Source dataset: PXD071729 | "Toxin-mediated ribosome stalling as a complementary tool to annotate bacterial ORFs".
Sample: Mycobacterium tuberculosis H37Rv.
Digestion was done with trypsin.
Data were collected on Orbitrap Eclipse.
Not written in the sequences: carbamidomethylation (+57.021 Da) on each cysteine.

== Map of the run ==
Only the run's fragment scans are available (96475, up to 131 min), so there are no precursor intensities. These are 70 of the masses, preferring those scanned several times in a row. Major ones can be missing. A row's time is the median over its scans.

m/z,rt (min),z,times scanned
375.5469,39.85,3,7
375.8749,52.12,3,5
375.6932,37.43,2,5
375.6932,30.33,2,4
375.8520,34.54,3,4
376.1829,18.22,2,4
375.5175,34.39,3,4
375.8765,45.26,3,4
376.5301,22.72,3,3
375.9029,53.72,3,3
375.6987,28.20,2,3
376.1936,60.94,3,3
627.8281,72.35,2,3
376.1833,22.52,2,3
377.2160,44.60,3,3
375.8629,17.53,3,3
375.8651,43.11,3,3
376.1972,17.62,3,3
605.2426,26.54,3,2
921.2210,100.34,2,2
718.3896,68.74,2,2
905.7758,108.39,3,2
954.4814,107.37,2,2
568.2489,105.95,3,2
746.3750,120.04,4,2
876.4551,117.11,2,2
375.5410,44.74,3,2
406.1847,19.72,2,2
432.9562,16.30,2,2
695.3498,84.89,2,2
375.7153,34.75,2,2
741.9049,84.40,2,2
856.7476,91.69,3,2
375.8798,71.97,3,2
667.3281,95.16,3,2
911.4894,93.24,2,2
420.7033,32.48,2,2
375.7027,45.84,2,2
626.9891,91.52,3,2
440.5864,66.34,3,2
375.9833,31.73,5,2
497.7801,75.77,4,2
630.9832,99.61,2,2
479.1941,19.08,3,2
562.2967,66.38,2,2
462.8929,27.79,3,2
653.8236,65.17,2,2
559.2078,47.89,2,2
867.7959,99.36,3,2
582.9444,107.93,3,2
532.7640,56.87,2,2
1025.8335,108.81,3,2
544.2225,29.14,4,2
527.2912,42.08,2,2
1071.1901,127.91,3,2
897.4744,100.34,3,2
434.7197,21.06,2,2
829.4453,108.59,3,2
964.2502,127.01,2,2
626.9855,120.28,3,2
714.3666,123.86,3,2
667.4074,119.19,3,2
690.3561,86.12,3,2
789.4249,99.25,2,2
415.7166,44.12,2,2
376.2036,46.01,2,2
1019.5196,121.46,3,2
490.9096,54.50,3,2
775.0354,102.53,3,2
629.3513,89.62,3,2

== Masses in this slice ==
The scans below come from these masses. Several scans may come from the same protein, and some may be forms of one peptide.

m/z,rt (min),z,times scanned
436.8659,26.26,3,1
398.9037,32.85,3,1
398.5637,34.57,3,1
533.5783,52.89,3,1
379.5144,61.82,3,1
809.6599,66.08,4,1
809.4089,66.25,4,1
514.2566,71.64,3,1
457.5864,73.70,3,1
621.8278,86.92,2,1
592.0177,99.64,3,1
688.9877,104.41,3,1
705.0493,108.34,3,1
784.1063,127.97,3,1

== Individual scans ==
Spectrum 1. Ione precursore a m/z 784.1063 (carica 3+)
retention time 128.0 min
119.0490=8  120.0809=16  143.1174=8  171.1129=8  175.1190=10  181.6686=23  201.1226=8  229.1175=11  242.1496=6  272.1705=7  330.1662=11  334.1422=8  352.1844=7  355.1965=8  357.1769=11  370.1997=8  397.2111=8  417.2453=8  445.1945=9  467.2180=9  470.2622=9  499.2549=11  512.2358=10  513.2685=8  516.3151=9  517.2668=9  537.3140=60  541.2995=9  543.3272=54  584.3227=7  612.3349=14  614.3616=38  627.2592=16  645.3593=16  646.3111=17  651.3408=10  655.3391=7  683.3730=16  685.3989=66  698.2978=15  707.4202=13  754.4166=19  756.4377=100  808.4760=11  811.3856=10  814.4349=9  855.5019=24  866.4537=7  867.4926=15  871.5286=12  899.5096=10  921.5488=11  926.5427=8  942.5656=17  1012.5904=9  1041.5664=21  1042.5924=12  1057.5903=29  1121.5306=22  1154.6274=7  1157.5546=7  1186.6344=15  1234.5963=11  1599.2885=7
Assignments:
ion	m/z
y1 +R	175.1190
y5	543.3272
y6 +A	614.3616
y7 +A	685.3989
y8 +A	756.4377
y9 +V	855.5019
y10 +A	926.5427
y11 +D	1041.5664
b2 +VA	171.1129
b3 +A	242.1496
b4 +D	357.1769
b5 +I	470.2622
b6 +A	541.2995
b7 +A	612.3349
b8 +A	683.3730
b9 +A	754.4166
b10 +L	867.4926
a2	143.1174
int. VT	201.1226
int. DI	229.1175
int. LDT	330.1662
int. DTLD	445.1945
Rank 1: VAADIAAAALLDTLDAVAAAPVTAR
Confidence in the match: 0.99
Runners-up: n/a

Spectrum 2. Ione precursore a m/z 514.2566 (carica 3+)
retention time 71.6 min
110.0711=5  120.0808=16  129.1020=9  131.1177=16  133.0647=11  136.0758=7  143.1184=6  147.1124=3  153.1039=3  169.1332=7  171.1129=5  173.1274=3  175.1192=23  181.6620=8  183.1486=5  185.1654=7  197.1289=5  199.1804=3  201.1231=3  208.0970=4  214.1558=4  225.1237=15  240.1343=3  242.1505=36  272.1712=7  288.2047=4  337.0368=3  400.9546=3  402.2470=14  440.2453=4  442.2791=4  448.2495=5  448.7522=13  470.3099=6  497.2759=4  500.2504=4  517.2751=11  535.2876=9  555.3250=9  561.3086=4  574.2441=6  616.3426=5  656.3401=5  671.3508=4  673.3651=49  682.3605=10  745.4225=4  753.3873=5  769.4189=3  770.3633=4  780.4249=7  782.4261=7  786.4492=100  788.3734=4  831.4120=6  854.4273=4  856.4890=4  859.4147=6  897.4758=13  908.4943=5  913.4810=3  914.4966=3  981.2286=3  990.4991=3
Assignments:
ion	m/z
y1 +R	175.1192
y4 +ATT	448.2495
y5 +S	535.2876
y6 +F	682.3605
y7 +A	753.3873
y8 +T	854.4273
b5	574.2441
b7 +LT	788.3734
b8 +A	859.4147
y5-H2O	517.2751
b7-H2O	770.3633
a8	831.4120
imm. F	120.0808
Rank 1: DRNGMLTAFSATTR
Confidence in the match: 0.99
Runners-up: n/a
Another precursor seems to contribute: LQLGVDNLR (2+), giving b2 242.1505, y2 288.2047, y3 402.2470, y5 616.3426, y6 673.3651, y7 786.4492

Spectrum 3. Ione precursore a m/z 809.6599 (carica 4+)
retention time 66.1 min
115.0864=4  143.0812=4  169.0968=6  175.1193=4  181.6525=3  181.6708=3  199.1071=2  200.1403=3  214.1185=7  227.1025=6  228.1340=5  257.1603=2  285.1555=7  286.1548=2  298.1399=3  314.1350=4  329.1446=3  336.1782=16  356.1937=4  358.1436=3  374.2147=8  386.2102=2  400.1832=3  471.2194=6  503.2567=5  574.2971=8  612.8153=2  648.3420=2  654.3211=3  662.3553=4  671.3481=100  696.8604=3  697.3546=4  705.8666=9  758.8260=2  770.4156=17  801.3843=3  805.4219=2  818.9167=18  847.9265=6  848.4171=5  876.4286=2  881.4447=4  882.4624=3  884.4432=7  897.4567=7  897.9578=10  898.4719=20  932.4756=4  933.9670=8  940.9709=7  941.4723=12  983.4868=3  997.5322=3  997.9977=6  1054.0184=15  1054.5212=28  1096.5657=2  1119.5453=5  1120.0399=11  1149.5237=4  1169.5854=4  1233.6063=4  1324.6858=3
Assignments:
ion	m/z
y1 +R	175.1193
y3 +AQ	374.2147
y4 +E	503.2567
y5 +A	574.2971
y6 +P	671.3481
y6^2	336.1782
y7 +V	770.4156
y8 +Q	898.4719
b2 +AA	143.0812
b3 +A	214.1185
b4 +A	285.1555
b5 +A	356.1937
b6 +D	471.2194
b19^2	847.9265
b20^2 +V	897.4567
b21^2 +S	940.9709
b23^2 +PE	1054.0184
b24^2 +M	1119.5453
y2-NH3	286.1548
y6-NH3	654.3211
y8-NH3	881.4447
b10-H2O	801.3843
a2	115.0864
a4	257.1603
int. PA	169.0968
int. PT	199.1071
int. VQ-CO	200.1403
int. PE	227.1025
int. VQ	228.1340
int. PAE	298.1399
int. SPE	314.1350
int. EAQ	329.1446
int. PEM	358.1436
int. AEAQ	400.1832
b20^2 M+1	897.9578
b21^2 M+1	941.4723
b23^2 M+1	1054.5212
b24^2 M+1	1120.0399
Rank 1: AAAAADPGPPTRPAHNAAGVSPEMVQVPAEAQR as its M+1 isotope
Confidence in the match: 0.99
Runners-up: n/a

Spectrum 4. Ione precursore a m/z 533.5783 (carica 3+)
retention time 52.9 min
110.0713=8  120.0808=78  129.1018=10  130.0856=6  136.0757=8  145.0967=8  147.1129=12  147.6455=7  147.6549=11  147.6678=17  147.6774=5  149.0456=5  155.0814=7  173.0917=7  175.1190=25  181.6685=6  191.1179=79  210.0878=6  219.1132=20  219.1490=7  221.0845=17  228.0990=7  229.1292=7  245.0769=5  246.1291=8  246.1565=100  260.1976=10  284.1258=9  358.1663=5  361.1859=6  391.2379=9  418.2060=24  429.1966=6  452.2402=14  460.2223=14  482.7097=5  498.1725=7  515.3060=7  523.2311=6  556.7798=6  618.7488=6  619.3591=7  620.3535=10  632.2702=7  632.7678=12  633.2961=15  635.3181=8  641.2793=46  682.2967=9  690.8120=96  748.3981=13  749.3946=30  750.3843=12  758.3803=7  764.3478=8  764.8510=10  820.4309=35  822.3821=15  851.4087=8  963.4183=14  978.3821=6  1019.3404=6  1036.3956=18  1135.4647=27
Assignments:
ion	m/z
y1 +R	175.1190
y2 +A	246.1565
y3 +D	361.1859
y4 +G	418.2060
y9	978.3821
y11^2 +FR	641.2793
y12^2 +V	690.8120
y13^2 +F	764.3478
b2 +AF	219.1132
b7	851.4087
y2-NH3	229.1292
y11-H2O^2	632.2702
y11-NH3^2	632.7678
y12-NH3^2	682.2967
a2	191.1179
imm. F	120.0808
y13^2 M+1	764.8510
Rank 1: AFVFRDDSQDGDAR
Confidence in the match: 0.99
Runners-up: n/a

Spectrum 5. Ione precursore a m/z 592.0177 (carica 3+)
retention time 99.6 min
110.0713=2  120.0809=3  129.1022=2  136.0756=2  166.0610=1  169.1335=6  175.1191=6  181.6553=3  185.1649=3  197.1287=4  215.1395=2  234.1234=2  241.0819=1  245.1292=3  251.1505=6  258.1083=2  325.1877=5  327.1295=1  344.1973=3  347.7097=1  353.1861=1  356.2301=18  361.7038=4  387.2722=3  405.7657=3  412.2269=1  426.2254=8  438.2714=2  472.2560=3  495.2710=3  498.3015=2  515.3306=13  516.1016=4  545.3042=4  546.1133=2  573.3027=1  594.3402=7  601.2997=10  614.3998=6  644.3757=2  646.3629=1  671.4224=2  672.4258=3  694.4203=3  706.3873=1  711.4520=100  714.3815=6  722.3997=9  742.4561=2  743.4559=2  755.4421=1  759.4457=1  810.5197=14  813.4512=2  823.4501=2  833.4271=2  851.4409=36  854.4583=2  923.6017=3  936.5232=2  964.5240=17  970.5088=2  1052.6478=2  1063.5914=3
Assignments:
ion	m/z
y1 +R	175.1191
y3 +LV	387.2722
y4 +Q	515.3306
y5 +V	614.3998
y6 +P	711.4520
y6^2	356.2301
y7 +V	810.5197
y7^2	405.7657
y8 +I	923.6017
y9 +E	1052.6478
b2 +IH	251.1505
b4 +PF	495.2710
b5 +V	594.3402
b6 +Q	722.3997
b6^2	361.7038
b7 +E	851.4409
b7^2	426.2254
b8 +I	964.5240
b9 +V	1063.5914
y4-NH3	498.3015
y6-NH3	694.4203
b6-NH3^2	353.1861
b7-H2O	833.4271
a7	823.4501
int. VP-CO	169.1335
int. VP	197.1287
int. PF	245.1292
int. QE	258.1083
int. PVQ	325.1877
int. PFV	344.1973
int. PVQL	438.2714
int. PFVQ	472.2560
int. PFVQE	601.2997
int. PFVQEI	714.3815
imm. H	110.0713
imm. F	120.0809
Rank 1: IHPFVQEIVPVQLVR
Confidence in the match: 0.99
Runners-up: n/a

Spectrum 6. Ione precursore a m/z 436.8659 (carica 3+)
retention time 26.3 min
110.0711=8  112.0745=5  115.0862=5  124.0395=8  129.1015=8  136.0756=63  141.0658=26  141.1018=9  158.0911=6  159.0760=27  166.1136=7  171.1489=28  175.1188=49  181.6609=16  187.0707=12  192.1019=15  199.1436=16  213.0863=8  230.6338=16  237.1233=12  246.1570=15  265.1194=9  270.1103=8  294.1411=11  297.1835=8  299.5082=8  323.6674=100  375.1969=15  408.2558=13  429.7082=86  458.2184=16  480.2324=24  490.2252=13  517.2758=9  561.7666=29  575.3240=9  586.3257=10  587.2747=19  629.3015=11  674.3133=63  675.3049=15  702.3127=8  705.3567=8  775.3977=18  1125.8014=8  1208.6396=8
Assignments:
ion	m/z
y1 +R	175.1188
y2^2 +R	166.1136
y3^2 +E	230.6338
y5^2 +GE	323.6674
y7^2 +PD	429.7082
y8^2 +T	480.2324
y9^2 +Y	561.7666
b2 +GE	187.0707
y1-NH3	158.0911
y5-NH3	629.3015
a2	159.0760
int. PD	213.0863
int. YT-CO	237.1233
int. YT	265.1194
int. PDG	270.1103
imm. Y	136.0756
Rank 1: GEYTPDGEERR
Confidence in the match: 0.99
Runners-up: n/a
Another precursor seems to contribute: VVSPDEAR (2+), giving b2 199.1436, y2 246.1570, y3 375.1969, y4 490.2252, y5 587.2747, y6 674.3133

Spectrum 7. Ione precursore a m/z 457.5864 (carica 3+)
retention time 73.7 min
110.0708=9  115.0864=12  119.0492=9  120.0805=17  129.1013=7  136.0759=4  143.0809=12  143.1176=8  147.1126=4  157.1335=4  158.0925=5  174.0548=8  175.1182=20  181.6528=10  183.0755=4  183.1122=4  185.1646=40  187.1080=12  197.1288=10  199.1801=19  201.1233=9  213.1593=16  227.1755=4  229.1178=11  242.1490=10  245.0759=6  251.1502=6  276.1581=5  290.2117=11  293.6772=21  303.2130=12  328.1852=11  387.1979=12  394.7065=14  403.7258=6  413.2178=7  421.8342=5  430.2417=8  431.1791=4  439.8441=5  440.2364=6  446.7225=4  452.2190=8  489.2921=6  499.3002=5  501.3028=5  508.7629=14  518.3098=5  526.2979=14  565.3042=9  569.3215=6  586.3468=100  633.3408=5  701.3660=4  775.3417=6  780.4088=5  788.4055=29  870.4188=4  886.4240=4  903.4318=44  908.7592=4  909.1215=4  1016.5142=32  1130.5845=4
Assignments:
ion	m/z
y1 +K	147.1126
y2 +R	303.2130
y3 +W	489.2921
y4 +P	586.3468
y4^2	293.6772
y5 +D	701.3660
y6 +S	788.4055
y6^2	394.7065
y7 +D	903.4318
y7^2	452.2190
y8 +L	1016.5142
y8^2	508.7629
y9^2 +I	565.3042
b2 +AA	143.0809
b3 +V	242.1490
y1-H2O	129.1013
y4-NH3	569.3215
a2	115.0864
int. VI-CO	185.1646
int. IL-CO	199.1801
int. LD-CO	201.1233
int. VI	213.1593
int. IL	227.1755
int. LD	229.1178
int. LDSD	431.1791
int. PWR	440.2364
Rank 1: AAVILDSDPWRK
Confidence in the match: 0.99
Runners-up: n/a

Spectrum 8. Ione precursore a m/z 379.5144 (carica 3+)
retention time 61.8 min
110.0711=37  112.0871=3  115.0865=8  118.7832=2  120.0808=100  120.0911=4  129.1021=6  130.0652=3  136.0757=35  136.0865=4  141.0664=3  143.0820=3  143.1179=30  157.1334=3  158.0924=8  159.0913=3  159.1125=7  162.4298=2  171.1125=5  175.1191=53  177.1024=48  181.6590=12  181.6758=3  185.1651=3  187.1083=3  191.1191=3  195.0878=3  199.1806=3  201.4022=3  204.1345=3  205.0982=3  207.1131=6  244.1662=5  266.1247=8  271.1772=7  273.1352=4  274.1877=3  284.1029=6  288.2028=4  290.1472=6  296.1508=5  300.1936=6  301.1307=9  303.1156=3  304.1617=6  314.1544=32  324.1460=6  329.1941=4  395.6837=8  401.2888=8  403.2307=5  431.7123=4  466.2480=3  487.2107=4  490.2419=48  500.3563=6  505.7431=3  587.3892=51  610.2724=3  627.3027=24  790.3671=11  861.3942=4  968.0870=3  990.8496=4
Assignments:
ion	m/z
y1 +R	175.1191
y2 +E	304.1617
y3 +W	490.2419
y4 +H	627.3027
y4^2	314.1544
y5 +Y	790.3671
y5^2	395.6837
y6 +A	861.3942
b2 +GF	205.0982
b6^2	324.1460
y1-NH3	158.0924
y4-NH3	610.2724
a2	177.1024
int. AA-CO	115.0865
int. AA	143.0820
int. YH-CO	273.1352
int. YH	301.1307
int. YHW	487.2107
imm. H	110.0711
imm. R-NH3	112.0871
imm. F	120.0808
imm. Y	136.0757
imm. W	159.0913
Rank 1: GFAAYHWER
Confidence in the match: 0.99
Runners-up: n/a

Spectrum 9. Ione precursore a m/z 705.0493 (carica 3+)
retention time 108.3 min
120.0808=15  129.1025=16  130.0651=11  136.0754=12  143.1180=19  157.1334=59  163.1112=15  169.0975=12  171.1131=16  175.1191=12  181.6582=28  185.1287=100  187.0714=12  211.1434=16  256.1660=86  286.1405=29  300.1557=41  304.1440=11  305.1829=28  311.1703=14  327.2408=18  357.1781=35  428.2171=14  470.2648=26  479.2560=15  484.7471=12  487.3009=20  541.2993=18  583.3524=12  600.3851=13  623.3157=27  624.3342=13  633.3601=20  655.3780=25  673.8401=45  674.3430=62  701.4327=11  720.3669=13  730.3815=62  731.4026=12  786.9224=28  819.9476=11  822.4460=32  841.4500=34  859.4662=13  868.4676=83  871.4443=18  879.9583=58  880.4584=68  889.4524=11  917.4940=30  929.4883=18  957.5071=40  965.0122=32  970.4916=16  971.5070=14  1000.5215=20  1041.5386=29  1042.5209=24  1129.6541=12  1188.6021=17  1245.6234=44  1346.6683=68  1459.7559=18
Assignments:
ion	m/z
y3 +GTK	305.1829
y6 +TQV	633.3601
y8 +HA	841.4500
y9 +E	970.4916
y10 +A	1041.5386
y11 +F	1188.6021
y12 +G	1245.6234
y12^2	623.3157
y13 +T	1346.6683
y13^2	673.8401
y14 +I	1459.7559
y14^2	730.3815
y15^2 +L	786.9224
y16^2 +A	822.4460
y17^2 +D	879.9583
y18^2 +V	929.4883
y19^2 +A	965.0122
y20^2 +A	1000.5215
b2 +IA	185.1287
b3 +A	256.1660
b5 +VD	470.2648
b6 +A	541.2993
y1-H2O	129.1025
y17-NH3^2	871.4443
a2	157.1334
int. AV-CO	143.1180
int. AV	171.1131
int. DA	187.0714
int. AVD	286.1405
int. DAL	300.1557
int. AAVD	357.1781
imm. F	120.0808
y13^2 M+1	674.3430
y17^2 M+1	880.4584
Rank 1: IAAVDALITGFAEHATQVGTK
Confidence in the match: 0.99
Runners-up: n/a

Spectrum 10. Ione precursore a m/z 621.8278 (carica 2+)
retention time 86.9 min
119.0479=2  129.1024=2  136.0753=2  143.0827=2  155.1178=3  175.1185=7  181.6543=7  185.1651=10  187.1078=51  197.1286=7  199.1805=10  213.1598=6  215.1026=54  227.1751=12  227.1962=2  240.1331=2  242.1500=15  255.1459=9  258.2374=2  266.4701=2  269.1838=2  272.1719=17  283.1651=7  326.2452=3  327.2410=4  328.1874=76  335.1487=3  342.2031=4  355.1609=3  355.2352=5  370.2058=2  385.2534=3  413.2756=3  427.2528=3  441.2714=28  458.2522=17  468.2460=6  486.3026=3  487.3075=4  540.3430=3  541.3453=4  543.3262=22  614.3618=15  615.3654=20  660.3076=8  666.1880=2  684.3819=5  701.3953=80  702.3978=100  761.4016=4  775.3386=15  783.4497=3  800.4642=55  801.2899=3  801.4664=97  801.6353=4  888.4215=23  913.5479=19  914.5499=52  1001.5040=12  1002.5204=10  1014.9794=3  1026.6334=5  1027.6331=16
Relative to scan 7, this peptide measures about 128.10 Da lighter. Shared peaks include that scan's b2 and b3. Shifted by that mass: scan 7's y2 to 175.1185 (y1 here), y4 to 458.2522 (y3 here), y6 to 660.3076 (y5 here), y7 to 775.3386 (y6 here), y8 to 888.4215 (y7 here).
Assignments:
ion	m/z
y1 +R	175.1185
y3 +PW	458.2522
y5 +SD	660.3076
y6 +D	775.3386
y7 +L	888.4215
y8 +I	1001.5040
b2 +AA	143.0827
b3 +V	242.1500
b4 +I	355.2352
a4	327.2410
Rank 1: AAVILDSDPWR
Confidence in the match: 0.80
Runners-up: AAVILDSDWPR (confidence 0.05)
Another precursor seems to contribute: DVLLVSAGTIPR (2+), giving b2 215.1026, y2 272.1719, b3 328.1874, y3 385.2534, b4 441.2714, y4 486.3026, b5 540.3430, y5 543.3262, y6 614.3618, y7 701.3953, y8 800.4642, y9 913.5479, y10 1026.6334

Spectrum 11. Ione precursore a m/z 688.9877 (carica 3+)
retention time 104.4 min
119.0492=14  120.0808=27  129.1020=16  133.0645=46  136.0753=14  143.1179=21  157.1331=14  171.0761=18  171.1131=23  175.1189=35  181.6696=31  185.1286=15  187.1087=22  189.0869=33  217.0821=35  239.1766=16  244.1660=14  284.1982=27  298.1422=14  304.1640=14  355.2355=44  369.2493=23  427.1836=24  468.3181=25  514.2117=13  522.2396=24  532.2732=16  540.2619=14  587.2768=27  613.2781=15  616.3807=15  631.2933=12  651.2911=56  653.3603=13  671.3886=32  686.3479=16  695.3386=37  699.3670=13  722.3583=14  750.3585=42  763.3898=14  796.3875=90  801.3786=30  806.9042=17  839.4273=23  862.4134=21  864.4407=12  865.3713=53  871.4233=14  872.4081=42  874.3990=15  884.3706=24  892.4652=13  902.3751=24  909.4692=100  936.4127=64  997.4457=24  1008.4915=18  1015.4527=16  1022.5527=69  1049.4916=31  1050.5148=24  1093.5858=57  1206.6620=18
Assignments:
ion	m/z
y1 +R	175.1189
y4 +EAM(ox)	522.2396
y6 +VE	750.3585
y7 +D	865.3713
y8 +A	936.4127
y9 +L	1049.4916
b2 +SE	217.0821
b9	902.3751
b10 +L	1015.4527
y5-CH4SO	587.2768
y6-CH4SO	686.3479
y7-CH4SO	801.3786
y8-CH4SO	872.4081
b9-H2O	884.3706
b10-H2O	997.4457
a2	189.0869
int. PAE	298.1422
int. PAEE	427.1836
Rank 1: SETSAPAEELLADVEEAM(ox)R as its M+1 isotope
Confidence in the match: 0.90
Runners-up: n/a

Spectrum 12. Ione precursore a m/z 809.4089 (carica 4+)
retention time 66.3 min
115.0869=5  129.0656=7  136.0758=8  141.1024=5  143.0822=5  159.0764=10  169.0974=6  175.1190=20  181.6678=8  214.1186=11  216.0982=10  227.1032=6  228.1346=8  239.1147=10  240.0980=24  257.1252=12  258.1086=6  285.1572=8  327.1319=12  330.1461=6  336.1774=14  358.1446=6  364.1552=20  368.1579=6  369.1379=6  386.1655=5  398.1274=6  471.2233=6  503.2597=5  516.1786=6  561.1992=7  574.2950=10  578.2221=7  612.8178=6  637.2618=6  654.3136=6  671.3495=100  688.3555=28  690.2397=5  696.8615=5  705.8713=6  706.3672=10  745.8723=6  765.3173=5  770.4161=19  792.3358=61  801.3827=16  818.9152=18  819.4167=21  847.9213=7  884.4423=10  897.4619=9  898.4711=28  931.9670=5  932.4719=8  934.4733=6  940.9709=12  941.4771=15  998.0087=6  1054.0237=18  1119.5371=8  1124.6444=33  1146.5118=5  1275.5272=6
Assignments:
ion	m/z
y1 +R	175.1190
y4 +EAQ	503.2597
y5 +A	574.2950
y6 +P	671.3495
y6^2	336.1774
y7 +V	770.4161
y8 +Q	898.4711
b2 +AA	143.0822
b3 +A	214.1186
b4 +A	285.1572
b6 +AD	471.2233
b18^2	819.4167
b19^2 +G	847.9213
b20^2 +V	897.4619
b21^2 +S	940.9709
b23^2 +PE	1054.0237
b24^2 +M	1119.5371
y6-NH3	654.3136
b10-H2O	801.3827
b21-H2O^2	931.9670
b21-NH3^2	932.4719
a2	115.0869
int. AG	129.0656
int. PA-CO	141.1024
int. PA	169.0974
int. PE	227.1032
int. VQ	228.1346
int. NAA	257.1252
int. AAD	258.1086
int. PEM	358.1446
b21^2 M+1	941.4771
Rank 1: AAAAADPGPPTRPAHNAAGVSPEMVQVPAEAQR
Confidence in the match: 0.99
Runners-up: n/a

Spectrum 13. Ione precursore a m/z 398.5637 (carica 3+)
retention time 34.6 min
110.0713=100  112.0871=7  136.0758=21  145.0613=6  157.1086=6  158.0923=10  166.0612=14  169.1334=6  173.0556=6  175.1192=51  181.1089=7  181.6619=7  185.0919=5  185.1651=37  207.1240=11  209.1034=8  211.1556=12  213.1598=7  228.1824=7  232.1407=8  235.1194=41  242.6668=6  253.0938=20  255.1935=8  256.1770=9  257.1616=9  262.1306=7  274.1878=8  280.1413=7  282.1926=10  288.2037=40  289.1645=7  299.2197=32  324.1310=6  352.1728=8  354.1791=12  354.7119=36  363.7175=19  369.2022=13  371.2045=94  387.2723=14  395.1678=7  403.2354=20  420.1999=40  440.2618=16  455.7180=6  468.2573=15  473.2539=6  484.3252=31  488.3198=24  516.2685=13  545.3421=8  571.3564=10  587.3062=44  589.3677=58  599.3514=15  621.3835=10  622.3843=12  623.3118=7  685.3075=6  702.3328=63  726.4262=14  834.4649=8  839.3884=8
Assignments:
ion	m/z
y1 +R	175.1192
y2 +V	274.1878
y3 +L	387.2723
y4 +T	488.3198
y5 +T	589.3677
y6 +H	726.4262
y6^2	363.7175
b2 +RV	256.1770
b3 +D	371.2045
b4 +P	468.2573
y1-H2O	157.1086
y1-NH3	158.0923
y2-NH3	257.1616
y5-H2O	571.3564
y6-H2O^2	354.7119
y7-H2O^2	403.2354
b3-NH3	354.1791
b5-H2O	587.3062
a2	228.1824
a4	440.2618
int. PH-CO	207.1240
int. PH	235.1194
imm. H	110.0713
imm. R-NH3	112.0871
Rank 1: RVDPHTTLVR
Confidence in the match: 0.99
Runners-up: n/a
Another precursor seems to contribute: LVAAHDAFHGR (3+), giving b2 213.1598, y2 232.1407, y3 369.2022, y4 516.2685, y6 702.3328, y7 839.3884

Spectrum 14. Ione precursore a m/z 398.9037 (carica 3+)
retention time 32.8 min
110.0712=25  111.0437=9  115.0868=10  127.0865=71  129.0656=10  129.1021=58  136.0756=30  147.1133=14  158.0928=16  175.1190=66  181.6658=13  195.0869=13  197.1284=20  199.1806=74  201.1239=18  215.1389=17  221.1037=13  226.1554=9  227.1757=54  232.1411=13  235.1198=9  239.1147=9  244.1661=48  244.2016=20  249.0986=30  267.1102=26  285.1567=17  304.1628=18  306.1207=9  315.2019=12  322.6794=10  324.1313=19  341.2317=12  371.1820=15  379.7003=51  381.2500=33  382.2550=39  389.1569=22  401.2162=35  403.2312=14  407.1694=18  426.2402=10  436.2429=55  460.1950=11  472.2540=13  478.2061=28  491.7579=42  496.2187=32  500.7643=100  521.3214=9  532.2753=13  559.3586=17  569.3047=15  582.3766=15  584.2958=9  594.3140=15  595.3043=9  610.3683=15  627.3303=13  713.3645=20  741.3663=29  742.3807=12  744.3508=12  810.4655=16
Assignments:
ion	m/z
y1 +K	147.1133
y2 +P	244.1661
y3 +A	315.2019
b3 +LAR	341.2317
b6 +PTA	610.3683
y1-H2O	129.1021
y2-H2O	226.1554
y4-NH3	426.2402
b5-H2O	521.3214
a6	582.3766
Rank 1: LARPTAAAQAPK
Confidence in the match: 0.90
Runners-up: n/a

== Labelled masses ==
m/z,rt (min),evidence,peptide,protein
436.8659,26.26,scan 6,GEYTPDGEERR,Rv0669c
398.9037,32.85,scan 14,LARPTAAAQAPK,Rv0669c
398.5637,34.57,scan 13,RVDPHTTLVR,Rv0669c
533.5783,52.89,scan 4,AFVFRDDSQDGDAR,Rv0669c
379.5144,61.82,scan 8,GFAAYHWER,Rv0669c
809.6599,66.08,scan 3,AAAAADPGPPTRPAHNAAGVSPEMVQVPAEAQR as its M+1 isotope,fecB
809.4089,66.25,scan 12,AAAAADPGPPTRPAHNAAGVSPEMVQVPAEAQR,fecB
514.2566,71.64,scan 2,DRNGMLTAFSATTR,Rv0669c
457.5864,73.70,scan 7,AAVILDSDPWRK,fecB
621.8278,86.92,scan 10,AAVILDSDPWR (uncertain),"fecB, if the peptide is right"
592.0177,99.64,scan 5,IHPFVQEIVPVQLVR,Rv0669c
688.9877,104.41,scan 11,SETSAPAEELLADVEEAM(ox)R as its M+1 isotope,Conserved protein (O53157)
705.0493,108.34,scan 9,IAAVDALITGFAEHATQVGTK,fecB
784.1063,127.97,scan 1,VAADIAAAALLDTLDAVAAAPVTAR,Glycosyltransferase involved in cell wall biogenesis (O06406)

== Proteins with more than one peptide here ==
- Scans 2, 4, 5, 6, 8, 13 and 14: 7 peptides of Neutral ceramidase (Rv0669c, O06769). These scans cover residues 41-54, 178-187, 221-229, 317-327, 368-379, 391-405 and 619-632 of its 637 residues.
- Scans 3, 7, 9 and 12: 3 peptides of Probable FEIII-dicitrate-binding periplasmic lipoprotein FecB (fecB, O53291). These scans cover residues 59-91, 201-221 and 307-318 of its 359 residues. Scan 10 may belong here too.